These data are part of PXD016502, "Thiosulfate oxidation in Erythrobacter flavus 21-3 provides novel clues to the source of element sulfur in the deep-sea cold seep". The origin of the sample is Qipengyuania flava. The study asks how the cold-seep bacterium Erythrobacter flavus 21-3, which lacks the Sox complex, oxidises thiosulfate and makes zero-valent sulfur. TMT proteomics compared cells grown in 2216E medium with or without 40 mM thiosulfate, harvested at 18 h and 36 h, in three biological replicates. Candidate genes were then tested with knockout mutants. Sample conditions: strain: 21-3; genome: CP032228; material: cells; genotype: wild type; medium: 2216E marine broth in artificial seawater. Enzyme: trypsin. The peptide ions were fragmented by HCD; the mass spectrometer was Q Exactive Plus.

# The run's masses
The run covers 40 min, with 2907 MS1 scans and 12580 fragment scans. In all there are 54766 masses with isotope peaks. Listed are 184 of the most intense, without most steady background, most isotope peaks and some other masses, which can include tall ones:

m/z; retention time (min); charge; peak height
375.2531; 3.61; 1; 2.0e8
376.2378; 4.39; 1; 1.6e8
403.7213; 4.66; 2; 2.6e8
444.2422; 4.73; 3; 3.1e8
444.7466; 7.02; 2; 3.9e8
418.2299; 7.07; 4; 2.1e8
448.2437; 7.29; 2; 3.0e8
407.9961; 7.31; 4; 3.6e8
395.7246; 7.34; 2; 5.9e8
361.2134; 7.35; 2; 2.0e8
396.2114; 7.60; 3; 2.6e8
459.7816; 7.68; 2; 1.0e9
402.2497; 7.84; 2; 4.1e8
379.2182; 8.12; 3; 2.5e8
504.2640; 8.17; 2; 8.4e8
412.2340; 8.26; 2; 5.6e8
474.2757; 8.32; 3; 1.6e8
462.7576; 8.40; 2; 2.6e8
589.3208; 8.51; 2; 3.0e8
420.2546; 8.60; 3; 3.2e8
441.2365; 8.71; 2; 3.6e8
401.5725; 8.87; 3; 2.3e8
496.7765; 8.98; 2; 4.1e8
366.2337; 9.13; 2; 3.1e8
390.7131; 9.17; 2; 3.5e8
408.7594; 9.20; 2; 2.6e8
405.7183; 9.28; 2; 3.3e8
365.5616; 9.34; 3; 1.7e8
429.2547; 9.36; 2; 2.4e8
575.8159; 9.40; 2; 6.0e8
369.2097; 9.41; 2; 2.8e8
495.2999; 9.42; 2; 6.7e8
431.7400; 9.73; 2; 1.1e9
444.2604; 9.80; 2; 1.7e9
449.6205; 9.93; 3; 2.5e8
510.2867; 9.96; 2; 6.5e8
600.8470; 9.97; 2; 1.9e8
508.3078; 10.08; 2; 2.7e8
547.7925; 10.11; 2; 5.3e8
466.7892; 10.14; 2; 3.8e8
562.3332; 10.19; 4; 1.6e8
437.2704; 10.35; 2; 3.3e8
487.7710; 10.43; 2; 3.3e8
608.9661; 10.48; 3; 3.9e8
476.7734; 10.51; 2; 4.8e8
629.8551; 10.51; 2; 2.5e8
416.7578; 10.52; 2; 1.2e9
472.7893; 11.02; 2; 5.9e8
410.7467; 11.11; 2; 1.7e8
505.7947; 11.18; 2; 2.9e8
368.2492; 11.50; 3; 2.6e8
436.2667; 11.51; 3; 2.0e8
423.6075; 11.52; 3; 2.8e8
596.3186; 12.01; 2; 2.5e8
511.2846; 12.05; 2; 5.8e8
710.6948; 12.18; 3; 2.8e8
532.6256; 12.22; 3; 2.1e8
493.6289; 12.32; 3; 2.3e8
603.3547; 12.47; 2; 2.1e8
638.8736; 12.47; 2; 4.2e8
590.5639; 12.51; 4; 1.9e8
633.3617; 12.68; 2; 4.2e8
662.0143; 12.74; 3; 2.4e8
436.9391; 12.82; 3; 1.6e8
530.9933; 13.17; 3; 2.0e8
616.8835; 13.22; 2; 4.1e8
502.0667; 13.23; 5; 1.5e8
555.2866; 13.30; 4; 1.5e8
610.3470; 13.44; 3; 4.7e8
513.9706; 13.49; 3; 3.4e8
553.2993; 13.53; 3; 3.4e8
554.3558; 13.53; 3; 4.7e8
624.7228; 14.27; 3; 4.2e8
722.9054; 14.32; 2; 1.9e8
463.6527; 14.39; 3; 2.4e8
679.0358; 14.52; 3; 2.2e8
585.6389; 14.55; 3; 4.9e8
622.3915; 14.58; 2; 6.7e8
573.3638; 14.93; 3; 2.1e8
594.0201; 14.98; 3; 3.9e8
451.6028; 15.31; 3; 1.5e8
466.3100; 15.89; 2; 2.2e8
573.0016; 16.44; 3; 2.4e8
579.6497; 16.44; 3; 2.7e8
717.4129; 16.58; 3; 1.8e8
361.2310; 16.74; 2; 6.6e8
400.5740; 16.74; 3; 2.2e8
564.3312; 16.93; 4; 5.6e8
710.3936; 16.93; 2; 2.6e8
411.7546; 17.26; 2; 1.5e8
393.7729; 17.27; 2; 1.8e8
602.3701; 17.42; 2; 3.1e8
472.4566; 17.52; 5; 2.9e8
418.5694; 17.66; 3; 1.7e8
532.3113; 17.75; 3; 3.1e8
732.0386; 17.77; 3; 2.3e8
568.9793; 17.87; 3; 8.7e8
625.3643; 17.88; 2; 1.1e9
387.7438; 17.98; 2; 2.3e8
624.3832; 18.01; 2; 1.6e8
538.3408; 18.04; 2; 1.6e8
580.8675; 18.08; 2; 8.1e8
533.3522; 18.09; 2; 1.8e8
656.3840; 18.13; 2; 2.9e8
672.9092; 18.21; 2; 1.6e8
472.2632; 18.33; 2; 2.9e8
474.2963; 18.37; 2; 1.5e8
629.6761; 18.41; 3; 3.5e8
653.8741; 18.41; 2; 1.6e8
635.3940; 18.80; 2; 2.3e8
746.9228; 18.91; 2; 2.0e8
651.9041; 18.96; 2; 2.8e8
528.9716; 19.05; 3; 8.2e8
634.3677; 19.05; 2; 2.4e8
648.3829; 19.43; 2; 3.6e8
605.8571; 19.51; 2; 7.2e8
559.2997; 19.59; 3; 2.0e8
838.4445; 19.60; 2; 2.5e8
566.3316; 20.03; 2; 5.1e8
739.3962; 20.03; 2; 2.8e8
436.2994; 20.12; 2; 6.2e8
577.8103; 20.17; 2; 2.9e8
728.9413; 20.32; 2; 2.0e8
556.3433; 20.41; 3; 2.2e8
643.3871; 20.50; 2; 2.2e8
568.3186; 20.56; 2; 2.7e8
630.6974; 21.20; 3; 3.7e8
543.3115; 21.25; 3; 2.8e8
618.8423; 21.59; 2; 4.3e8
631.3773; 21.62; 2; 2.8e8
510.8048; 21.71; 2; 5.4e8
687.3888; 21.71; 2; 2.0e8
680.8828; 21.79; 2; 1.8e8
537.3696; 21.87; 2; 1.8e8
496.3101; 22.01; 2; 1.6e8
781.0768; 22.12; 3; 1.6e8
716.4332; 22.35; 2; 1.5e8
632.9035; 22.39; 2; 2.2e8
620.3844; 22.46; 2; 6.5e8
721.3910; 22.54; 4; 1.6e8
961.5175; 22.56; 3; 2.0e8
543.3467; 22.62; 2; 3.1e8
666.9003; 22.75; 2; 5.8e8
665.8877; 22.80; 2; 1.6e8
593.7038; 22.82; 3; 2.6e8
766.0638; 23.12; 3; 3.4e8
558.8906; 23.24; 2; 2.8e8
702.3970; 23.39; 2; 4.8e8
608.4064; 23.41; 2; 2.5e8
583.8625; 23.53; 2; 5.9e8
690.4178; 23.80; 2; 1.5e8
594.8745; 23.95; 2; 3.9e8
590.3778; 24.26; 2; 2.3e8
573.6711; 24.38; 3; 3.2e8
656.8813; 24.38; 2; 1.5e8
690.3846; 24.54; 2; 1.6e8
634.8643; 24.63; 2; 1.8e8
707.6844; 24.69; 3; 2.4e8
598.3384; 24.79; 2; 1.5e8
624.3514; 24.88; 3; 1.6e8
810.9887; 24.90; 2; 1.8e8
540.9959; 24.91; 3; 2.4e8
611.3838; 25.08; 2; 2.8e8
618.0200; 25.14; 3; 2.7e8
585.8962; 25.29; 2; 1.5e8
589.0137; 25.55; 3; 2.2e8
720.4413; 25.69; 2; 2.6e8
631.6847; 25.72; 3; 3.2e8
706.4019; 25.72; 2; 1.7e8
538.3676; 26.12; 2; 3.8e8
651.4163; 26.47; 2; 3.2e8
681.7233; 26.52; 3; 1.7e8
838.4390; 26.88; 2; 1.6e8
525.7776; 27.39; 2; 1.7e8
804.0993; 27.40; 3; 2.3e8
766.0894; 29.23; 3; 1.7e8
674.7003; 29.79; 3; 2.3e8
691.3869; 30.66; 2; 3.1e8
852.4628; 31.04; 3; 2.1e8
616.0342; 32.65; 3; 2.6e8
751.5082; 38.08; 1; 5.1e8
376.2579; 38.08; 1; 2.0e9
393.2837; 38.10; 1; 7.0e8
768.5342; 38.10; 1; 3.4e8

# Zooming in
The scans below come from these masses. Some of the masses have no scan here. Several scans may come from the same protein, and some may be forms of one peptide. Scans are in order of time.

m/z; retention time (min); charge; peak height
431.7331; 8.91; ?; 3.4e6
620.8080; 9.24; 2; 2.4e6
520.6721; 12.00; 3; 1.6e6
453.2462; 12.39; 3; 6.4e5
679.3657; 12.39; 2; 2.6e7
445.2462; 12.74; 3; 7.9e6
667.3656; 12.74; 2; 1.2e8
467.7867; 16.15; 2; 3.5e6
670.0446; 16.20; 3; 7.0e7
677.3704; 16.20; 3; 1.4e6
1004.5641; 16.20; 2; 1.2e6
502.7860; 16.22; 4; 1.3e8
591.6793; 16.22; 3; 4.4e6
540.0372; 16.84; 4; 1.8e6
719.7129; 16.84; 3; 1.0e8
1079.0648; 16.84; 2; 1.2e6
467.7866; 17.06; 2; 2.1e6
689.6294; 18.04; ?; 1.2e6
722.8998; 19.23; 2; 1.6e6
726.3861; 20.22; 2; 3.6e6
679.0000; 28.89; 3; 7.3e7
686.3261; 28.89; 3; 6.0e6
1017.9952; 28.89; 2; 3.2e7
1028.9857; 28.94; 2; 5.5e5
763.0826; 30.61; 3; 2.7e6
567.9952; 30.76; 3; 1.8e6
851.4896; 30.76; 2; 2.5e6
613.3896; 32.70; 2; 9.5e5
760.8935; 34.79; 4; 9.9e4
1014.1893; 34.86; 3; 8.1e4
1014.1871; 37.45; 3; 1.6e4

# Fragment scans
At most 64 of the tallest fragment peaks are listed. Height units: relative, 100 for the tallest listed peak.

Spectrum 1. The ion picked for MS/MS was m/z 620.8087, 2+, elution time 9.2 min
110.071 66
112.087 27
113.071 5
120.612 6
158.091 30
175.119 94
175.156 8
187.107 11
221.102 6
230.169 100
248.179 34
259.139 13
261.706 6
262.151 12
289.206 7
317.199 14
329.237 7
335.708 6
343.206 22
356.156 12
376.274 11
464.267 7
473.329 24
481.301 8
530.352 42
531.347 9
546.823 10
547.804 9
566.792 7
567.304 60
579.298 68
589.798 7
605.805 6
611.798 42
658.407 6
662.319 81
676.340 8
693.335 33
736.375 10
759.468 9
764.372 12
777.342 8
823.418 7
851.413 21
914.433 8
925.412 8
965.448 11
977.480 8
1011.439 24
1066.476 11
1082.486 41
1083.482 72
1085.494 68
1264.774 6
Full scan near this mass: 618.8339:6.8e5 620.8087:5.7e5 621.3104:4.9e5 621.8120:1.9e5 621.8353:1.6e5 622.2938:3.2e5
Fragment matches:
y1+ +R	175.12
y6+	662.32
y7+ +D	777.34
b1+ +(+229.16)-S	317.20
b2+ +F	464.27
b3+ +D	579.30
b4+ +N	693.34
b5+ +A	764.37
b6+ +S	851.41
b7+ +N	965.45
y1-NH3+	158.09
y2-NH3+	259.14
a1+	289.21
a5+	736.38
parent-H2O++	611.80
imm R-NH3	112.09
cleaved tag	230.17
Candidates:
1. (+229.16)-SFDNASNTR, 99%
From: TonB-dependent receptor (D0Y83_00290, A0A5P6N7C1, Qipengyuania flava)

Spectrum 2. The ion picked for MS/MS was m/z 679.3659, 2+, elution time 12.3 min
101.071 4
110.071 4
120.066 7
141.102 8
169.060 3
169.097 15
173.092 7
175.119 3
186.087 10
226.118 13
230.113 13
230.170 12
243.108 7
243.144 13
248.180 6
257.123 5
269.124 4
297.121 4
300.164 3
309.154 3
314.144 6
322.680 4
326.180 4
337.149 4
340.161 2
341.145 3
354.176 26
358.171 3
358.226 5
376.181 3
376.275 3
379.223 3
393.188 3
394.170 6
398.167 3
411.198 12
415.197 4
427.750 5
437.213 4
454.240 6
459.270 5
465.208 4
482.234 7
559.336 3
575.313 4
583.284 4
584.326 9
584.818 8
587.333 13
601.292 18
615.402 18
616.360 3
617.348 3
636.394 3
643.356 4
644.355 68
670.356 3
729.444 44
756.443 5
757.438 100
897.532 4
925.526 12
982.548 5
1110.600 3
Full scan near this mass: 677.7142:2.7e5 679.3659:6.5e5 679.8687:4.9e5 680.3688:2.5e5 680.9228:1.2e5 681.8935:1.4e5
Fragment matches:
y1+ +T	120.07
y4+ +QGA	376.18
y7+ +PAG	601.29
b2+ +(+229.16)-GA	358.23
b3+ +T	459.27
b4+ +Q	587.33
b5+ +G	644.36
b6+ +L	757.44
b8+ +PA	925.53
b9+ +G	982.55
b10+ +Q	1110.60
y2-H2O+	173.09
y3-H2O+	230.11
y4-H2O+	358.17
y5-H2O+	415.20
y7-H2O+	583.28
a4+	559.34
a5+	616.36
a6+	729.44
a8+	897.53
parent-H2O++	670.36
PA-CO internal	141.10
PA internal	169.10
QG internal	186.09
PAG internal	226.12
GQG internal	243.11
AGQ internal	257.12
AGQG internal	314.14
PAGQ internal	354.18
PAGQG internal	411.20
PAGQGA internal	482.23
imm Q	101.07
cleaved tag	230.17
Candidates:
1. (+229.16)-GATQGLPAGQGAT, 99%
From: UDP-N-acetylglucosamine--N-acetylmuramyl-(pentapeptide) pyrophosphoryl-undecaprenol N-acetylglucosamine transferase (murG, A0A222EWY9, Qipengyuania flava)

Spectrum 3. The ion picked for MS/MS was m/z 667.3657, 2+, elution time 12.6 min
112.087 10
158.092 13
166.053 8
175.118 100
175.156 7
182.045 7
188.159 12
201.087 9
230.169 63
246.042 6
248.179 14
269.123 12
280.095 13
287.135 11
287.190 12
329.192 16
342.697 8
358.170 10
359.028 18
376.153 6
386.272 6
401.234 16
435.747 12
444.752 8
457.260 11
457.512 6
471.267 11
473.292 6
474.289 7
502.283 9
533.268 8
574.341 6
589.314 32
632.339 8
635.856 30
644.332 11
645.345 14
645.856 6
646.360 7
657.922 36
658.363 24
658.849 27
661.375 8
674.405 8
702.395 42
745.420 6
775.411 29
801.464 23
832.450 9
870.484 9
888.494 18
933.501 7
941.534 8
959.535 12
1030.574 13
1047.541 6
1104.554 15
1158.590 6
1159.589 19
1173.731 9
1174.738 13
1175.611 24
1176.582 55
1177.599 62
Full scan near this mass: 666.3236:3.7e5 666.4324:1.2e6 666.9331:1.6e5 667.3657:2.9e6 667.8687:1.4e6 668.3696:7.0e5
Fragment matches:
y1+ +R	175.12
y5+	533.27
y6+ +V	632.34
y7+ +I	745.42
y8+ +S	832.45
y9+ +T	933.50
y10+ +N	1047.54
b1+ +(+229.16)-G	287.19
b2+ +N	401.23
b3+ +T	502.28
b4+ +S	589.31
b5+ +I	702.40
b6+ +V	801.46
b7+ +S	888.49
b8+ +A	959.54
b9+ +A	1030.57
y1-NH3+	158.09
y2-NH3+	287.14
y3-NH3+	358.17
b7-H2O+	870.48
b8-H2O+	941.53
a3+	474.29
a5+	674.41
parent-H2O++	658.36
parent-NH3++	658.85
AE internal	201.09
imm R-NH3	112.09
cleaved tag	230.17
Candidates:
1. (+229.16)-GNTSIVSAAER, 99%
From: Penicillin-binding protein activator (D0Y83_10655, A0A5P6NCB1, Qipengyuania flava)

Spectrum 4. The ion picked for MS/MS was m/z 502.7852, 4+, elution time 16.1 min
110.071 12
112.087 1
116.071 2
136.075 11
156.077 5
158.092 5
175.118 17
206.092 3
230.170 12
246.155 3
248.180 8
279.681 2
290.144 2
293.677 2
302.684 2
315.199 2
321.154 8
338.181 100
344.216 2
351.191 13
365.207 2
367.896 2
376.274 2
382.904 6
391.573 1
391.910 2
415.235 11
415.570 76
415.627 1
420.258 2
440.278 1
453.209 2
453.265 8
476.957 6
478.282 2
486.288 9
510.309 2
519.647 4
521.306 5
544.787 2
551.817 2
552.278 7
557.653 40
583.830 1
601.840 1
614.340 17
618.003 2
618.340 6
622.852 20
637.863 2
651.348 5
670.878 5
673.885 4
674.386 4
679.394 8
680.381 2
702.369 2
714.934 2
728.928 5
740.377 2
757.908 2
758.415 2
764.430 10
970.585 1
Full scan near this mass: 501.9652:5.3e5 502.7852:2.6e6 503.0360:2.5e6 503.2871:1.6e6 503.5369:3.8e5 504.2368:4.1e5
Fragment matches:
y1+ +R	175.12
y2+ +Y	338.18
y3+ +D	453.21
y4+ +V	552.28
y5+ +V	651.35
y6+ +L	764.43
b3++ +(+229.16)-RAE	293.68
b4++ +D	351.19
b7++ +K(+229.16)AD	622.85
b7+++	415.57
b8++ +L	679.39
b8+++	453.27
b9++ +V	728.93
b9+++	486.29
b11+++ +VD	557.65
y1-NH3+	158.09
y2-NH3+	321.15
b2-NH3+	440.28
b5-NH3++	521.31
b7-NH3++	614.34
b8-NH3++	670.88
imm R-NH3	112.09
imm Y	136.08
cleaved tag	230.17
Candidates:
1. (+229.16)-RAEDK(+229.16)ADLVVDYR, 99%
From: TonB-dependent receptor (D0Y83_00290, A0A5P6N7C1, Qipengyuania flava)

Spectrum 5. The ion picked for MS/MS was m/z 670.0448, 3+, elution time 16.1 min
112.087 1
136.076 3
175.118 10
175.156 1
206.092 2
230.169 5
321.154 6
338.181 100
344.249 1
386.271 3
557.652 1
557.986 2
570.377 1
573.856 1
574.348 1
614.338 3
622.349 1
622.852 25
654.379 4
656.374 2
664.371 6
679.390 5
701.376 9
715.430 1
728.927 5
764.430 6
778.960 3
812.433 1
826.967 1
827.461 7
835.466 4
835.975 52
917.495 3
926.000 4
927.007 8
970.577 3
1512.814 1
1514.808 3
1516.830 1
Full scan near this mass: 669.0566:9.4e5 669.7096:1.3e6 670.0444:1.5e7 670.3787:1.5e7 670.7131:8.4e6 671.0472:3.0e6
Same neutral mass as scan 4, in a different charge state and at about the same time. Recurring here: scan 4's b7++, b8++, b9++, y1+, y2+ and y6+.
Fragment matches:
y1+ +R	175.12
y2+ +Y	338.18
y6+	764.43
y9++ +K(+229.16)AD	654.38
b1+ +(+229.16)-R	386.27
b4+ +AED	701.38
b7++ +K(+229.16)AD	622.85
b8++ +L	679.39
b9++ +V	728.93
b11++ +VD	835.98
y2-NH3+	321.15
b7-NH3++	614.34
b11-H2O++	826.97
b11-NH3++	827.46
parent-NH3+++	664.37
imm R-NH3	112.09
imm Y	136.08
cleaved tag	230.17
Candidates:
1. (+229.16)-RAEDK(+229.16)ADLVVDYR, 99%
From: TonB-dependent receptor (D0Y83_00290, A0A5P6N7C1, Qipengyuania flava)

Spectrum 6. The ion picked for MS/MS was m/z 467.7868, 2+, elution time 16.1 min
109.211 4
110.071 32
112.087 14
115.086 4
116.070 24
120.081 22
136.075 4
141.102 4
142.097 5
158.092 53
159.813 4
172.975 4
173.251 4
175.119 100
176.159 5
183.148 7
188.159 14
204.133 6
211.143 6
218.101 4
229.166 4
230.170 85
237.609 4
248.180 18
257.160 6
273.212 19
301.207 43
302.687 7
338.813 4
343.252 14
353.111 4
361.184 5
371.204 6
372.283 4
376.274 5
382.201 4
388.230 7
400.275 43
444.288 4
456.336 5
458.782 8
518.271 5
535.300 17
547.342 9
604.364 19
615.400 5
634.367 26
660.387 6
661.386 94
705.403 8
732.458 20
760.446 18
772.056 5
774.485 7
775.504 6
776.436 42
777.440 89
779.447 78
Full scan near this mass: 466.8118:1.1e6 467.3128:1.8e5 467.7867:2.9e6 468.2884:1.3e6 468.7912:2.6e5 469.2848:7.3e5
Fragment matches:
y1+ +R	175.12
y4+ +GGV	388.23
y5+ +F	535.30
y6+ +V	634.37
b1+ +(+229.16)-A	301.21
b2+ +V	400.28
b3+ +F	547.34
b4+ +G	604.36
b5+ +G	661.39
y1-NH3+	158.09
y2-NH3+	257.16
y4-NH3+	371.20
y5-NH3+	518.27
a1+	273.21
a2+	372.28
parent-H2O++	458.78
VFGG internal	361.18
imm R-NH3	112.09
imm F	120.08
cleaved tag	230.17
Candidates:
1. (+229.16)-AVFGGVR, 99%
From: TonB-dependent receptor (D0Y83_00290, A0A5P6N7C1, Qipengyuania flava)

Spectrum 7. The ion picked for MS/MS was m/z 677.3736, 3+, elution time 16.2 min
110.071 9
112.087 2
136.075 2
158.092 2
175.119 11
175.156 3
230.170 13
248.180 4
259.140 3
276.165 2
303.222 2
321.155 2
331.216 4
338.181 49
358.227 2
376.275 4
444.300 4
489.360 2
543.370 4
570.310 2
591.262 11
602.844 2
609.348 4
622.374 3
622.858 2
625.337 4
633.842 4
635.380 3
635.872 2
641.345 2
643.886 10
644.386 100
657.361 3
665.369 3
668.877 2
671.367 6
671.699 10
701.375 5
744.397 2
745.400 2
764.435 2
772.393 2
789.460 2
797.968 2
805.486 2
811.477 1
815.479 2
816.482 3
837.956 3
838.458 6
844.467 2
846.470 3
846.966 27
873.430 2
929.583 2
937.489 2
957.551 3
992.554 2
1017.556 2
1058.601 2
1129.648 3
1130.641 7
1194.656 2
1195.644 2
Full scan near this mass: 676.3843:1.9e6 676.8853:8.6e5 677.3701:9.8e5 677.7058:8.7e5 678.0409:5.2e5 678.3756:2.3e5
Fragment matches: none
Candidates: no reliable match

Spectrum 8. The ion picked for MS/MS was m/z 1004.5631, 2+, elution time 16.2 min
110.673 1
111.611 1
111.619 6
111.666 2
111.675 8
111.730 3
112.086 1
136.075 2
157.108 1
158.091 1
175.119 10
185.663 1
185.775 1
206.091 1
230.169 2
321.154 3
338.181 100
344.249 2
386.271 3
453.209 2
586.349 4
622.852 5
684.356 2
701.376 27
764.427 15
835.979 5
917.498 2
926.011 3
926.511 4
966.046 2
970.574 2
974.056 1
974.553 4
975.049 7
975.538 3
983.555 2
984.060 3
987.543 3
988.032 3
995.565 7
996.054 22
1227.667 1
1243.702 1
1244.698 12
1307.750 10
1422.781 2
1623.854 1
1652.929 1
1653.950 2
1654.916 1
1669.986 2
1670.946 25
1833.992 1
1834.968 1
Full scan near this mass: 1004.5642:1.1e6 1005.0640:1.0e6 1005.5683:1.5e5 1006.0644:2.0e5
Same neutral mass as scan 4, at another charge and at about the same time. Recurring here: scan 4's b7++, y1+, y2+, y3+ and y6+.
Fragment matches:
y1+ +R	175.12
y2+ +Y	338.18
y3+ +D	453.21
y6+ +LVV	764.43
y9+ +K(+229.16)AD	1307.75
y10+ +D	1422.78
b1+ +(+229.16)-R	386.27
b3+ +AE	586.35
b4+ +D	701.38
b7+ +K(+229.16)AD	1244.70
b7++	622.85
b11+	1670.95
b11++	835.98
b12+ +Y	1833.99
y1-H2O+	157.11
y1-NH3+	158.09
y2-NH3+	321.15
b4-NH3+	684.36
b7-NH3+	1227.67
b11-H2O+	1652.93
parent-H2O++	995.57
parent-NH3++	996.05
imm R-NH3	112.09
imm Y	136.08
cleaved tag	230.17
Candidates:
1. (+229.16)-RAEDK(+229.16)ADLVVDYR, 99%
From: TonB-dependent receptor (D0Y83_00290, A0A5P6N7C1, Qipengyuania flava)

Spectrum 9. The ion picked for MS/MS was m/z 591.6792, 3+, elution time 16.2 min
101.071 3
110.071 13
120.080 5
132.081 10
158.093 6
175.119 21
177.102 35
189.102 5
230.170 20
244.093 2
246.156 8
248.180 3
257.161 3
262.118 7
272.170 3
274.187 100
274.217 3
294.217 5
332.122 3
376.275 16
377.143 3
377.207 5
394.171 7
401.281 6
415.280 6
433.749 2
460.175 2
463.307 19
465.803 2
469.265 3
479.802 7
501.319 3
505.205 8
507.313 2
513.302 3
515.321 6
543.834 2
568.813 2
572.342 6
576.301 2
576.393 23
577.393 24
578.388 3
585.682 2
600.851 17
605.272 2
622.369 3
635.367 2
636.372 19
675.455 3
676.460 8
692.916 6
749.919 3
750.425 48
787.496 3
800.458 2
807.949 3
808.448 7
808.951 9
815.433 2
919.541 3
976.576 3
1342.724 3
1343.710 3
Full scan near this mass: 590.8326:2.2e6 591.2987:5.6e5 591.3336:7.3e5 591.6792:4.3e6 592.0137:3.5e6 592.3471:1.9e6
Fragment matches:
y1+ +R	175.12
y2+ +V	274.19
y9+	815.43
b1++ +(+229.16)-K(+229.16)	294.22
b3++ +LE	415.28
b4++ +E	479.80
b5++ +A	515.32
b6++ +G	543.83
b7++ +G	572.34
b8++ +G	600.85
b9++ +A	636.37
b10++ +L	692.92
b11++ +D	750.43
y1-NH3+	158.09
y2-NH3+	257.16
parent-H2O+++	585.68
cleaved tag	230.17
Candidates:
1. (+229.16)-K(+229.16)LEEAGGGALDVR, 99%
From: BioF2-like acetyltransferase domain-containing protein (EKJ_08970, A0A3T1CGG7, Qipengyuania flava)

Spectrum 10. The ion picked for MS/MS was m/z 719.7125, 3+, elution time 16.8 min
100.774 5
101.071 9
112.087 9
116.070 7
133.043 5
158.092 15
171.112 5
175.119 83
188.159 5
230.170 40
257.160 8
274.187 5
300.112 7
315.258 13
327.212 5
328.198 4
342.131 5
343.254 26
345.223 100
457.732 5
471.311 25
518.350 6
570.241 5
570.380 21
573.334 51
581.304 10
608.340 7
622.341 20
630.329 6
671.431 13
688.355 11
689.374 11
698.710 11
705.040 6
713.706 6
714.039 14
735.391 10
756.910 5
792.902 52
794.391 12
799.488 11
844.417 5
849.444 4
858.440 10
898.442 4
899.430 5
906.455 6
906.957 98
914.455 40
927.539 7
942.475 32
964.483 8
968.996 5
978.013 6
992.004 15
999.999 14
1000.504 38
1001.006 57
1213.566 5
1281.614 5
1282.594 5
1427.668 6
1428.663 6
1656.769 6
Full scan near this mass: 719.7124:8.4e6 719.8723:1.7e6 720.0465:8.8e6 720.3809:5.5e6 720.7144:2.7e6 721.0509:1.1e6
Fragment matches:
y1+ +R	175.12
y2+ +V	274.19
y3+ +A	345.22
y5+ +LD	573.33
y6+ +D	688.36
y8+ +PE	914.46
y8++	457.73
b1+ +(+229.16)-L	343.25
b2+ +Q	471.31
b3+ +V	570.38
b4+ +T	671.43
b5+ +Q	799.49
b6+ +Q	927.54
b8++ +C(+57.02)R	622.34
b10++ +PE	735.39
b11++ +D	792.90
b12++ +L	849.44
b13++ +D	906.96
b14++ +A	942.48
b15++ +V	992.00
y1-NH3+	158.09
y2-NH3+	257.16
y3-H2O+	327.21
y3-NH3+	328.20
y10-NH3+	1213.57
y15-NH3++	899.43
b13-NH3++	898.44
a1+	315.26
parent-H2O+++	713.71
parent-NH3+++	714.04
AV internal	171.11
PED internal	342.13
PEDLD internal	570.24
imm Q	101.07
imm R-NH3	112.09
imm C(cam)	133.04
cleaved tag	230.17
Candidates:
1. (+229.16)-LQVTQQC(+57.02)RPEDLDAVR, 99%
From: UDP-N-acetylglucosamine--N-acetylmuramyl-(pentapeptide) pyrophosphoryl-undecaprenol N-acetylglucosamine transferase (murG, A0A222EWY9, Qipengyuania flava)

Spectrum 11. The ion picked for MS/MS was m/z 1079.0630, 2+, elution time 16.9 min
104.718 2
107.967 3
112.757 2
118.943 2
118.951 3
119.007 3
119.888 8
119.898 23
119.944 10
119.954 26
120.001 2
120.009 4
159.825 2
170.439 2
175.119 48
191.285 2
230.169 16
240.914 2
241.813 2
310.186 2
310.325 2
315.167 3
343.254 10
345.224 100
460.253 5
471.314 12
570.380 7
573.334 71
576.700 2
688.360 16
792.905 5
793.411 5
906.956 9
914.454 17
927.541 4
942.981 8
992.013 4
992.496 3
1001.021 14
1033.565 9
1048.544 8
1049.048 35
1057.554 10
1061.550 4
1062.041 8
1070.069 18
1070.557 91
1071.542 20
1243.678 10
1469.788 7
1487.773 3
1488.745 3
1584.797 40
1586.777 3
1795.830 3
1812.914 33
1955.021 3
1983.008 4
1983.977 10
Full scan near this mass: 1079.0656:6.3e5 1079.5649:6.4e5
The same neutral mass as scan 10, at another charge and at about the same time. Recurring here: scan 10's b11++, b13++, b15++, y1+, y3+, y5+, y6+ and y8+.
Fragment matches:
y1+ +R	175.12
y3+ +AV	345.22
y4+ +D	460.25
y5+ +L	573.33
y6+ +D	688.36
y8+ +PE	914.45
y9+ +R	1070.56
b1+ +(+229.16)-L	343.25
b2+ +Q	471.31
b3+ +V	570.38
b6+ +TQQ	927.54
b8+ +C(+57.02)R	1243.68
b10+ +PE	1469.79
b11+ +D	1584.80
b11++	792.91
b13+ +LD	1812.91
b13++	906.96
b15+ +AV	1983.01
b15++	992.01
a15+	1955.02
parent-H2O++	1070.07
cleaved tag	230.17
b11++ isotope	793.41
Candidates:
1. (+229.16)-LQVTQQC(+57.02)RPEDLDAVR, 99%
From: UDP-N-acetylglucosamine--N-acetylmuramyl-(pentapeptide) pyrophosphoryl-undecaprenol N-acetylglucosamine transferase (murG, A0A222EWY9, Qipengyuania flava)

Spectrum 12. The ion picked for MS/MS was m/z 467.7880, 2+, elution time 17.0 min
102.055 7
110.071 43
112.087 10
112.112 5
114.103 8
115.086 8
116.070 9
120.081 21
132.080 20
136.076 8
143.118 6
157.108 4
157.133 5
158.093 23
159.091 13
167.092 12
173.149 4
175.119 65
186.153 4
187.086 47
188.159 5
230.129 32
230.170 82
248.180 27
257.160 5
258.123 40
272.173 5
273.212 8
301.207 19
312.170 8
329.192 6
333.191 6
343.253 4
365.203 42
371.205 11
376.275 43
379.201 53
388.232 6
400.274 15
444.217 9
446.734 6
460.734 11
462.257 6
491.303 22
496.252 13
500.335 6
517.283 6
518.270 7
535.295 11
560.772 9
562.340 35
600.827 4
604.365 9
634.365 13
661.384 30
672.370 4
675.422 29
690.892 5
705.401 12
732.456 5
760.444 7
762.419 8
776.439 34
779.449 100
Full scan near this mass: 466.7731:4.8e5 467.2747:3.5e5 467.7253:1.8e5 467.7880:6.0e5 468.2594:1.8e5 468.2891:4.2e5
Same precursor as scan 6. Recurring here: that scan's b1+, b2+, b4+, b5+, y1+, y4+, y5+ and y6+.
Fragment matches:
y1+ +R	175.12
y4+ +GGV	388.23
y5+ +F	535.30
y6+ +V	634.37
b1+ +(+229.16)-A	301.21
b2+ +V	400.27
b4+ +FG	604.37
b5+ +G	661.38
b6+ +V	760.44
y1-H2O+	157.11
y1-NH3+	158.09
y2-NH3+	257.16
y4-NH3+	371.21
y5-NH3+	518.27
a1+	273.21
a6+	732.46
imm R-NH3	112.09
imm F	120.08
cleaved tag	230.17
Candidates:
1. (+229.16)-AVFGGVR, 99%
From: TonB-dependent receptor (D0Y83_00290, A0A5P6N7C1, Qipengyuania flava)

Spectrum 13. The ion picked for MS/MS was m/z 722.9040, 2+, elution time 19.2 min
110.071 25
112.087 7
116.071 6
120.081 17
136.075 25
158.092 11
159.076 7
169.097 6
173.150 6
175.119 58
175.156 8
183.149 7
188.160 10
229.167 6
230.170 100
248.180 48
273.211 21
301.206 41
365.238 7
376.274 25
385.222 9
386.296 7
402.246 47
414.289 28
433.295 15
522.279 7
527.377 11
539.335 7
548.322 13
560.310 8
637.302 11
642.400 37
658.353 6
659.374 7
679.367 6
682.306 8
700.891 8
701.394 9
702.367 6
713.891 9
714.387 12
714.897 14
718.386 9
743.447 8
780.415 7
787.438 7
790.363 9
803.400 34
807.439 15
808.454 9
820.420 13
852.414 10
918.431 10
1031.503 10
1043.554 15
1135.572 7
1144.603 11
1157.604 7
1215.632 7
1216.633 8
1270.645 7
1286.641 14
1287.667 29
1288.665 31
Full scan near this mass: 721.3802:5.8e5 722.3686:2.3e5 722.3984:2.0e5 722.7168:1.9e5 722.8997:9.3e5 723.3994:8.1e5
Fragment matches:
y1+ +R	175.12
y3+ +NL	402.25
y7+	803.40
y8+ +D	918.43
y9+ +L	1031.50
y10+ +L	1144.60
b1+ +(+229.16)-A	301.21
b2+ +L	414.29
b3+ +L	527.38
b4+ +D	642.40
b5+ +T	743.45
b8+ +NAD	1043.55
b9+ +N	1157.60
y1-NH3+	158.09
y3-NH3+	385.22
a1+	273.21
a2+	386.30
parent-H2O++	713.89
parent-NH3++	714.39
imm R-NH3	112.09
cleaved tag	230.17
Candidates:
1. (+229.16)-ALLDTNADNLR, 99%
From: Penicillin-binding protein activator (D0Y83_10655, A0A5P6NCB1, Qipengyuania flava)

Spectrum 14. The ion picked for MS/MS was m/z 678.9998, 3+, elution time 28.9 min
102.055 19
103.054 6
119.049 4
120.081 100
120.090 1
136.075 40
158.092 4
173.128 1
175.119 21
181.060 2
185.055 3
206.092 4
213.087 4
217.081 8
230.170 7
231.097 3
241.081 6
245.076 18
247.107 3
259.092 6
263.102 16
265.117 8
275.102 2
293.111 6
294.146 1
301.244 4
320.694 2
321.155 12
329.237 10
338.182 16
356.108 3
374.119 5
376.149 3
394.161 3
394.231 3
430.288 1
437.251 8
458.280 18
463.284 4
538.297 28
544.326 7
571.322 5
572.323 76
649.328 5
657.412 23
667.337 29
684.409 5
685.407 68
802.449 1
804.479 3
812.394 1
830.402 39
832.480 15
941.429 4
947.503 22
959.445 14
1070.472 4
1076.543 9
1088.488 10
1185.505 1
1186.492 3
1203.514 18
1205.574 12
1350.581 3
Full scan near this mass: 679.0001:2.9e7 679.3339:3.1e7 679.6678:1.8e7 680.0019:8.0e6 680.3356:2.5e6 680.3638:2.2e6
Fragment matches:
y1+ +R	175.12
y2+ +Y	338.18
y3+ +V	437.25
y4+ +T	538.30
y5+ +E	667.34
y6+ +Y	830.40
y7+ +E	959.45
y8+ +E	1088.49
y9+ +D	1203.51
y10+ +F	1350.58
b1+ +(+229.16)-V	329.24
b2+ +E	458.28
b3+ +N	572.32
b4+ +L	685.41
b5+ +F	832.48
b6+ +D	947.50
b7+ +E	1076.54
y1-NH3+	158.09
y2-NH3+	321.16
y5-H2O+	649.33
y6-H2O+	812.39
y7-H2O+	941.43
y8-H2O+	1070.47
y9-H2O+	1185.51
y9-NH3+	1186.49
a1+	301.24
a2+	430.29
a3+	544.33
a4+	657.41
a5+	804.48
ET-H2O internal	213.09
DE-CO internal	217.08
ET internal	231.10
EE-H2O internal	241.08
DE internal	245.08
EE internal	259.09
FD internal	263.10
EY-CO internal	265.12
EY-H2O internal	275.10
EY internal	293.11
DEE-H2O internal	356.11
DEE internal	374.12
YET-H2O internal	376.15
YET internal	394.16
imm E	102.06
imm F	120.08
imm Y	136.08
cleaved tag	230.17
Candidates:
1. (+229.16)-VENLFDEEYETVYR, 99%
From: TonB-dependent receptor (D0Y83_00290, A0A5P6N7C1, Qipengyuania flava)

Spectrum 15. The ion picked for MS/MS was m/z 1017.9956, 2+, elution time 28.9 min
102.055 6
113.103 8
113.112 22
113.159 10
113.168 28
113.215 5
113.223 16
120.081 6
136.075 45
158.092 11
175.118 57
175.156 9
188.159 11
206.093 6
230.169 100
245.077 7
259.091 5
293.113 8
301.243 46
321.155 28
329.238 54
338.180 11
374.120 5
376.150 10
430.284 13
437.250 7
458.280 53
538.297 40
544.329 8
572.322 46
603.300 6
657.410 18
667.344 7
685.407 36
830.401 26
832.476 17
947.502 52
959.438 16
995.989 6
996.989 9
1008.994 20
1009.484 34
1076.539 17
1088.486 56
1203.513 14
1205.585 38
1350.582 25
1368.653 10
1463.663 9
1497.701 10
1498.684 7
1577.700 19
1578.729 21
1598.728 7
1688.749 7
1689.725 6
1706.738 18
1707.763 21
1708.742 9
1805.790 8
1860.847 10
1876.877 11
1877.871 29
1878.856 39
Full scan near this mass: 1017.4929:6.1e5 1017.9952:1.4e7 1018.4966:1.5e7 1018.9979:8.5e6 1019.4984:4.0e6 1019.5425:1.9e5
Same neutral mass as scan 14, in a different charge state and at about the same time. The peaks in common include scan 14's y3+, y4+, y5+, y6+, y7+, y8+, y9+ and y10+.
Fragment matches:
y1+ +R	175.12
y2+ +Y	338.18
y3+ +V	437.25
y4+ +T	538.30
y5+ +E	667.34
y6+ +Y	830.40
y7+ +E	959.44
y8+ +E	1088.49
y9+ +D	1203.51
y10+ +F	1350.58
y11+ +L	1463.66
y12+ +N	1577.70
y13+ +E	1706.74
b1+ +(+229.16)-V	329.24
b2+ +E	458.28
b3+ +N	572.32
b4+ +L	685.41
b5+ +F	832.48
b6+ +D	947.50
b7+ +E	1076.54
b8+ +E	1205.59
b9+ +Y	1368.65
b10+ +E	1497.70
b11+ +T	1598.73
y1-NH3+	158.09
y2-NH3+	321.16
y13-H2O+	1688.75
y13-NH3+	1689.73
a1+	301.24
a2+	430.28
a3+	544.33
a4+	657.41
parent-H2O++	1008.99
parent-NH3++	1009.48
DE internal	245.08
EE internal	259.09
EY internal	293.11
DEE internal	374.12
imm E	102.06
imm F	120.08
imm Y	136.08
cleaved tag	230.17
Candidates:
1. (+229.16)-VENLFDEEYETVYR, 99%
From: TonB-dependent receptor (D0Y83_00290, A0A5P6N7C1, Qipengyuania flava)

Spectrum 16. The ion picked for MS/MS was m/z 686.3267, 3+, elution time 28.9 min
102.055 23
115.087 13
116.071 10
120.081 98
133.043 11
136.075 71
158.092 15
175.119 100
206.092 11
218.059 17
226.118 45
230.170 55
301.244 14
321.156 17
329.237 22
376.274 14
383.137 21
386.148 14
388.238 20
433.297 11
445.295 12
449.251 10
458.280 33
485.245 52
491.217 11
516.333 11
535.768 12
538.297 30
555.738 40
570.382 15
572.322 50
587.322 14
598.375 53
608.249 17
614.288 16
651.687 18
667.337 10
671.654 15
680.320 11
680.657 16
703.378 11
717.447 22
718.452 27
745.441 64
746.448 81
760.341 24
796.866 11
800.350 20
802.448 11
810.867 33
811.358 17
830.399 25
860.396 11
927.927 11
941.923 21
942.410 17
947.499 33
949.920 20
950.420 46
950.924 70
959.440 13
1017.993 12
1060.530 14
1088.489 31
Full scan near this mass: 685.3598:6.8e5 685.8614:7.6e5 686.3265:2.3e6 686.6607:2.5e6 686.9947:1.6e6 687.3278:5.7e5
Against scan 14, the neutral mass is about 21.98 Da heavier. Shared peaks include that scan's b2+, b3+, y1+, y4+, y5+, y6+, y7+ and y8+.
Fragment matches:
y1+ +R	175.12
y4+ +TVY	538.30
y5+ +E	667.34
y6+ +Y	830.40
y7+ +E	959.44
y8+ +E	1088.49
y12++	800.35
b1+ +(+229.16)-V	329.24
b2+ +E	458.28
b3+ +N	572.32
y1-NH3+	158.09
y2-NH3+	321.16
y7-NH3+	942.41
a1+	301.24
parent-H2O+++	680.32
parent-NH3+++	680.66
imm E	102.06
imm F	120.08
imm Y	136.08
cleaved tag	230.17
Candidates:
1. (+229.16)-VENLFDEEYETVYR and a sodium ion in place of a proton (+21.982 Da), position not fixed by the fragments, 90%
From: TonB-dependent receptor (D0Y83_00290, A0A5P6N7C1, Qipengyuania flava)

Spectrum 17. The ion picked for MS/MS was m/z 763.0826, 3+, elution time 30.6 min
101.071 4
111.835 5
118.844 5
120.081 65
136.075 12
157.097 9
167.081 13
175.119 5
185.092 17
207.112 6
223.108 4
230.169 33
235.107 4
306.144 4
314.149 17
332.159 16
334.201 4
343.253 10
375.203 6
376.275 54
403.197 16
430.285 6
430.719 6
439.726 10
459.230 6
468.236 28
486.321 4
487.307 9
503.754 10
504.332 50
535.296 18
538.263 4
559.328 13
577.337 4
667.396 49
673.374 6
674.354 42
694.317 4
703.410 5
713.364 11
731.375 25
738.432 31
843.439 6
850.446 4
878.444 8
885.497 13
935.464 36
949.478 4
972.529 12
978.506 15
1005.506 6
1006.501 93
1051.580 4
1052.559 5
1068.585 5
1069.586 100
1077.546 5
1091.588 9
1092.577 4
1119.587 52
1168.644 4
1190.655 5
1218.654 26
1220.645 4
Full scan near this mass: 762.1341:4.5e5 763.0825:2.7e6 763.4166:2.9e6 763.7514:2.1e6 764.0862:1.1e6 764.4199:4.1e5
Fragment matches:
y1+ +K(+229.16)	376.28
y2+ +Q	504.33
y3+ +Y	667.40
y3++	334.20
y4+ +A	738.43
y5+ +F	885.50
y6+ +S	972.53
y7+ +P	1069.59
y7++	535.30
y8+ +V	1168.64
b1+ +(+229.16)-L	343.25
b2+ +S	430.29
b3+ +E	559.33
b4+ +N(+0.98)	674.35
b5+ +G	731.38
b6+ +F	878.44
b7+ +G	935.46
b8+ +A	1006.50
b9+ +L	1119.59
b10+ +V	1218.65
y2-H2O+	486.32
y2-NH3+	487.31
y7-H2O+	1051.58
y7-NH3+	1052.56
b5-H2O+	713.36
a6+	850.45
a8+	978.51
a9+	1091.59
a10+	1190.66
PS-CO internal	157.10
PS-H2O internal	167.08
PS internal	185.09
SF-CO internal	207.11
SF internal	235.11
SFA internal	306.14
PSF-H2O internal	314.15
PSF internal	332.16
PSFA internal	403.20
PSFAYQ internal	694.32
imm Q	101.07
imm F	120.08
imm Y	136.08
cleaved tag	230.17
Candidates:
1. (+229.16)-LSEN(+0.98)GFGALVPSFAYQK(+229.16), 99%
From: Sugar transferase (D0Y83_12500, A0A5P6NDG0, Qipengyuania flava)

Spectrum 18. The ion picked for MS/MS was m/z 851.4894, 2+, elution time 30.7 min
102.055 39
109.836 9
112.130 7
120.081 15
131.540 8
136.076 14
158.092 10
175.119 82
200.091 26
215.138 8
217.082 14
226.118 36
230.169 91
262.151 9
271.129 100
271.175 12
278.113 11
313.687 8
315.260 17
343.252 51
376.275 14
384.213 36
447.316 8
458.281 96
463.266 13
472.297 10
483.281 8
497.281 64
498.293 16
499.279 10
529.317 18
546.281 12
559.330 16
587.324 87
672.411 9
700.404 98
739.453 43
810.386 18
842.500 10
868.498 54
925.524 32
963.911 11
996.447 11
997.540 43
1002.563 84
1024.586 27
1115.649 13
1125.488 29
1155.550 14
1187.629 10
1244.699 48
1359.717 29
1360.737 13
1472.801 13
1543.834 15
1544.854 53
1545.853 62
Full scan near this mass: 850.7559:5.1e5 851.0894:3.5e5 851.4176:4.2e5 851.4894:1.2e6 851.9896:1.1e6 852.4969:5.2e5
Fragment matches:
y1+ +R	175.12
y8+	1002.56
y9+ +L	1115.65
y10+ +E	1244.70
y11+ +D	1359.72
b1+ +(+229.16)-L	343.25
b2+ +D	458.28
b3+ +E	587.32
b4+ +L	700.40
b6+ +PQ	925.52
b7+ +V	1024.59
b8+ +Y	1187.63
y1-NH3+	158.09
y2-NH3+	271.18
a1+	315.26
a3+	559.33
a4+	672.41
parent-H2O++	842.50
PQ internal	226.12
YN internal	278.11
imm E	102.06
imm Y	136.08
cleaved tag	230.17
Candidates:
1. (+229.16)-LDELPQVYNILR, 99%
From: Sugar transferase (D0Y83_12500, A0A5P6NDG0, Qipengyuania flava)

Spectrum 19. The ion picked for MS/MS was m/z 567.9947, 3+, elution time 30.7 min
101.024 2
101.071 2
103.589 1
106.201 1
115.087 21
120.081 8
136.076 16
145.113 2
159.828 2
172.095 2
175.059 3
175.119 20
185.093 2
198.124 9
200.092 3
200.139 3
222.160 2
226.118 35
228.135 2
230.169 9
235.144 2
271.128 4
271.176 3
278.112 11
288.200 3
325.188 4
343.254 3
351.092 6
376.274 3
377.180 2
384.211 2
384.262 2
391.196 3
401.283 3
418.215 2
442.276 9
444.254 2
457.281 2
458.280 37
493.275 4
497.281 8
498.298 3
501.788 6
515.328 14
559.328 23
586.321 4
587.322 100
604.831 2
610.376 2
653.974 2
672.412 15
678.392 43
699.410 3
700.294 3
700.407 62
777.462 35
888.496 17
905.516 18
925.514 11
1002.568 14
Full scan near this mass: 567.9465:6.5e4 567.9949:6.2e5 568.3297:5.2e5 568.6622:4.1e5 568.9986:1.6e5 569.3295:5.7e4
Same neutral mass as scan 18, in a different charge state and at about the same time. The peaks in common include that scan's b1+, b2+, b3+, b4+, b6+, y1+ and y8+.
Fragment matches:
y1+ +R	175.12
y2+ +L	288.20
y3+ +I	401.28
y4+ +N	515.33
y5+ +Y	678.39
y6+ +V	777.46
y7+ +Q	905.52
y8+ +P	1002.57
y8++	501.79
b1+ +(+229.16)-L	343.25
b2+ +D	458.28
b3+ +E	587.32
b4+ +L	700.41
b6+ +PQ	925.51
y2-NH3+	271.18
y3-NH3+	384.26
y4-NH3+	498.30
y7-NH3+	888.50
y8-NH3++	493.28
a3+	559.33
a4+	672.41
PQ-CO internal	198.12
QV-CO internal	200.14
PQ internal	226.12
QV internal	228.14
YN internal	278.11
PQV internal	325.19
VYN internal	377.18
QVY internal	391.20
imm Q	101.07
imm Y	136.08
cleaved tag	230.17
Candidates:
1. (+229.16)-LDELPQVYNILR, 99%
From: Sugar transferase (D0Y83_12500, A0A5P6NDG0, Qipengyuania flava)

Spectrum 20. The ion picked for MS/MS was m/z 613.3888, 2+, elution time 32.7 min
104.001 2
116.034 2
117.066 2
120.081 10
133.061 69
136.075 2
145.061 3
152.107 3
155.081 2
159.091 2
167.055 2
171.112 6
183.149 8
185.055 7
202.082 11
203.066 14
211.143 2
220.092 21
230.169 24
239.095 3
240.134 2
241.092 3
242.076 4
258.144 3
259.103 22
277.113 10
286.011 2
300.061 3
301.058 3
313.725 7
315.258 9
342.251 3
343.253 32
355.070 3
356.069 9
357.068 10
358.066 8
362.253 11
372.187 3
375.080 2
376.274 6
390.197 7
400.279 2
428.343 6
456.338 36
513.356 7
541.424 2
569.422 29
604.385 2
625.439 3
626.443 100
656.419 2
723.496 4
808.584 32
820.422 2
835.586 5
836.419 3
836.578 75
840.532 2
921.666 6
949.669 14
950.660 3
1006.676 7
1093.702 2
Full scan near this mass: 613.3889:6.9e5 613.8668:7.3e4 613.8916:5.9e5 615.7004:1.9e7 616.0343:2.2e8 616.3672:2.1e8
Fragment matches:
y1+ +N	133.06
y2+ +S	220.09
y3+ +G	277.11
y4+ +L	390.20
b1+ +(+229.16)-L	343.25
b2+ +I	456.34
b3+ +L	569.42
b4+ +G	626.44
b5+ +P	723.50
b6+ +L	836.58
b7+ +L	949.67
b8+ +G	1006.68
y1-NH3+	116.03
y2-H2O+	202.08
y2-NH3+	203.07
y3-H2O+	259.10
y4-H2O+	372.19
a1+	315.26
a2+	428.34
a3+	541.42
a6+	808.58
a7+	921.67
parent-H2O++	604.39
GS-CO internal	117.07
GS internal	145.06
GP internal	155.08
LG internal	171.11
PL-CO internal	183.15
PL internal	211.14
LGS-H2O internal	240.13
LGS internal	258.14
cleaved tag	230.17
Candidates:
1. (+229.16)-LILGPLLGSN, 99%
From: Penicillin-binding protein activator (D0Y83_10655, A0A5P6NCB1, Qipengyuania flava)

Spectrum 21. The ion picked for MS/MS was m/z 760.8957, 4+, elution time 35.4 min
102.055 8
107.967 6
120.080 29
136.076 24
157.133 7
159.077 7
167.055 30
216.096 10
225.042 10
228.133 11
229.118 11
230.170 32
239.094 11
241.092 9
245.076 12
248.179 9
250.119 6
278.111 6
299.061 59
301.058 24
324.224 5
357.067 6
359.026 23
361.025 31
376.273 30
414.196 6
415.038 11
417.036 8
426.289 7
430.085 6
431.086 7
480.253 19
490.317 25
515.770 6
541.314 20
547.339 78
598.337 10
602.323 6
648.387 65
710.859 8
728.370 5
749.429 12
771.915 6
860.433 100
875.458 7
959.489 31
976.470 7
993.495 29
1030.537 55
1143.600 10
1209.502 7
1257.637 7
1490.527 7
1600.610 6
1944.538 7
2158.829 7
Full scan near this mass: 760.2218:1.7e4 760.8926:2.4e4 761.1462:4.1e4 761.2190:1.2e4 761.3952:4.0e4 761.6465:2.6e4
Fragment matches:
y1+ +K(+229.16)	376.27
y2+ +N	490.32
y3+ +G	547.34
y4+ +T	648.39
y5+ +T	749.43
y7+ +DE	993.50
b2+ +(+229.16)-PV	426.29
b3+ +D	541.31
b4+ +G	598.34
b6+ +FD	860.43
b7+ +V	959.49
b8+ +A	1030.54
y7-NH3+	976.47
TG internal	159.08
TN internal	216.10
LN internal	228.13
ID internal	229.12
DE internal	245.08
NY-CO internal	250.12
NY internal	278.11
NIDA internal	414.20
imm E	102.06
imm F	120.08
imm Y	136.08
cleaved tag	230.17
Candidates:
1. (+229.16)-PVDGFDVALNYTNIDAIDETTGNK(+229.16), 99%
From: TonB-dependent receptor (D0Y83_00290, A0A5P6N7C1, Qipengyuania flava)

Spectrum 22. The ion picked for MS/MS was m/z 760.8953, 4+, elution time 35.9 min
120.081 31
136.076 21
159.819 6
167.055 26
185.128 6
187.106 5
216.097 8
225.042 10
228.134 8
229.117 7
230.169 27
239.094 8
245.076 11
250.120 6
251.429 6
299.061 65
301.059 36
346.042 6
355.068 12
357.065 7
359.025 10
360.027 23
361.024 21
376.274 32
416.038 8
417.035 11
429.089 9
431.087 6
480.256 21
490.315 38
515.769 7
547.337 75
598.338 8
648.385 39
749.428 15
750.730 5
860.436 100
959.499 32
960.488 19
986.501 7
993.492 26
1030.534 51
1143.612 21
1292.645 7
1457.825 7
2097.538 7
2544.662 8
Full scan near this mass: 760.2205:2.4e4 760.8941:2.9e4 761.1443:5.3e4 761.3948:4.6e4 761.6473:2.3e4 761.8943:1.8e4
The same precursor as scan 21. Recurring here: scan 21's b7+, b8+, y1+, y2+, y3+, y4+, y5+ and y7+.
Fragment matches:
y1+ +K(+229.16)	376.27
y2+ +N	490.32
y3+ +G	547.34
y4+ +T	648.39
y5+ +T	749.43
y7+ +DE	993.49
y10+ +DAI	1292.65
b4+	598.34
b6+ +FD	860.44
b7+ +V	959.50
b8+ +A	1030.53
b9+ +L	1143.61
AL internal	185.13
TN internal	216.10
LN internal	228.13
ID internal	229.12
DE internal	245.08
imm F	120.08
imm Y	136.08
cleaved tag	230.17
Candidates:
1. (+229.16)-PVDGFDVALNYTNIDAIDETTGNK(+229.16), 99%
From: TonB-dependent receptor (D0Y83_00290, A0A5P6N7C1, Qipengyuania flava)

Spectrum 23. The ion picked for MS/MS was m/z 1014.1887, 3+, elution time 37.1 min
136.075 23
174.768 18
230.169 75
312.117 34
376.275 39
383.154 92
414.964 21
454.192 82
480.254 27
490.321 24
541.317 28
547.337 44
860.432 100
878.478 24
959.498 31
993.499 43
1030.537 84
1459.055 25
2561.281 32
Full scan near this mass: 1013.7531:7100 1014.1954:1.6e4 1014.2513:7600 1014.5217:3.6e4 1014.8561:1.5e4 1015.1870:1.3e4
The same neutral mass as scan 22, at another charge. The peaks in common include scan 22's b6+, b7+, b8+, y1+, y2+, y3+ and y7+.
Fragment matches:
y1+ +K(+229.16)	376.28
y2+ +N	490.32
y3+ +G	547.34
y6+ +ETT	878.48
y7+ +D	993.50
b3+ +(+229.16)-PVD	541.32
b6+ +GFD	860.43
b7+ +V	959.50
b8+ +A	1030.54
imm Y	136.08
cleaved tag	230.17
Candidates:
1. (+229.16)-PVDGFDVALNYTNIDAIDETTGNK(+229.16), 90%
From: TonB-dependent receptor (D0Y83_00290, A0A5P6N7C1, Qipengyuania flava)

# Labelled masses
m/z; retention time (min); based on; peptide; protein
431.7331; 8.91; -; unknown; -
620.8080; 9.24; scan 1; (+229.16)-SFDNASNTR; TonB-dependent receptor (A0A5P6N7C1)
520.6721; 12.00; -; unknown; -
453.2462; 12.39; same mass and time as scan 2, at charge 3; (+229.16)-GATQGLPAGQGAT; murG
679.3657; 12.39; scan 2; (+229.16)-GATQGLPAGQGAT; murG
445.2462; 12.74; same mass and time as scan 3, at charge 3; (+229.16)-GNTSIVSAAER; Penicillin-binding protein activator (A0A5P6NCB1)
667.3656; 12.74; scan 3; (+229.16)-GNTSIVSAAER; Penicillin-binding protein activator (A0A5P6NCB1)
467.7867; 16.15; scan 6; (+229.16)-AVFGGVR; TonB-dependent receptor (A0A5P6N7C1)
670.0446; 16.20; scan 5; (+229.16)-RAEDK(+229.16)ADLVVDYR; TonB-dependent receptor (A0A5P6N7C1)
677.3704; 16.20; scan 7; unknown; -
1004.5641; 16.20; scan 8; (+229.16)-RAEDK(+229.16)ADLVVDYR; TonB-dependent receptor (A0A5P6N7C1)
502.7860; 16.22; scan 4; (+229.16)-RAEDK(+229.16)ADLVVDYR; TonB-dependent receptor (A0A5P6N7C1)
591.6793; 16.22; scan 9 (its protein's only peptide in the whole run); (+229.16)-K(+229.16)LEEAGGGALDVR; BioF2-like acetyltransferase domain-containing protein (A0A3T1CGG7) (rests on one peptide)
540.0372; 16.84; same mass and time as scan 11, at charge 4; (+229.16)-LQVTQQC(+57.02)RPEDLDAVR; murG
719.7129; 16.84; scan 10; (+229.16)-LQVTQQC(+57.02)RPEDLDAVR; murG
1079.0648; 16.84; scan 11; (+229.16)-LQVTQQC(+57.02)RPEDLDAVR; murG
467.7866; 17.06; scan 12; (+229.16)-AVFGGVR; TonB-dependent receptor (A0A5P6N7C1)
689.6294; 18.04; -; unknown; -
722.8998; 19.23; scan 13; (+229.16)-ALLDTNADNLR; Penicillin-binding protein activator (A0A5P6NCB1)
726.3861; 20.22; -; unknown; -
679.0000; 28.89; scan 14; (+229.16)-VENLFDEEYETVYR; TonB-dependent receptor (A0A5P6N7C1)
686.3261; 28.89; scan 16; (+229.16)-VENLFDEEYETVYR, carrying a sodium ion in place of a proton (+21.982 Da) at an undetermined site; TonB-dependent receptor (A0A5P6N7C1)
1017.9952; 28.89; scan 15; (+229.16)-VENLFDEEYETVYR; TonB-dependent receptor (A0A5P6N7C1)
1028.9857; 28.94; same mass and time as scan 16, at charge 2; (+229.16)-VENLFDEEYETVYR + a sodium ion in place of a proton (+21.982 Da) (site open); TonB-dependent receptor (A0A5P6N7C1)
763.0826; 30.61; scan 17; (+229.16)-LSEN(+0.98)GFGALVPSFAYQK(+229.16); Sugar transferase (A0A5P6NDG0)
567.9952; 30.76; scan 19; (+229.16)-LDELPQVYNILR; Sugar transferase (A0A5P6NDG0)
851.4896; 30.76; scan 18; (+229.16)-LDELPQVYNILR; Sugar transferase (A0A5P6NDG0)
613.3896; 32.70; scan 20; (+229.16)-LILGPLLGSN; Penicillin-binding protein activator (A0A5P6NCB1)
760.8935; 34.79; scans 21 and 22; (+229.16)-PVDGFDVALNYTNIDAIDETTGNK(+229.16); TonB-dependent receptor (A0A5P6N7C1)
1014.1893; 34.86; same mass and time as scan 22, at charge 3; (+229.16)-PVDGFDVALNYTNIDAIDETTGNK(+229.16); TonB-dependent receptor (A0A5P6N7C1)
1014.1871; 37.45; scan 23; (+229.16)-PVDGFDVALNYTNIDAIDETTGNK(+229.16); TonB-dependent receptor (A0A5P6N7C1)

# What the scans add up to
- Scans 1, 4, 5, 6, 8, 12, 14, 15, 16, 21, 22 and 23: 5 peptides of TonB-dependent receptor (D0Y83_00290, A0A5P6N7C1, Qipengyuania flava). These scans cover residues 508-531, 535-547, 564-572, 598-611 and 618-624 of its 627 residues.
- Scans 2, 10 and 11: 2 peptides of UDP-N-acetylglucosamine--N-acetylmuramyl-(pentapeptide) pyrophosphoryl-undecaprenol N-acetylglucosamine transferase (murG, A0A222EWY9, Qipengyuania flava). These scans cover residues 221-236 and 381-393 of its 398 residues.
- Scans 3, 13 and 20: 3 peptides of Penicillin-binding protein activator (D0Y83_10655, A0A5P6NCB1, Qipengyuania flava). These scans cover residues 80-90, 114-123 and 215-225 of its 384 residues.
- Scans 17, 18 and 19: 2 peptides of Sugar transferase (D0Y83_12500, A0A5P6NDG0, Qipengyuania flava). These scans cover residues 190-206 and 297-308 of its 398 residues.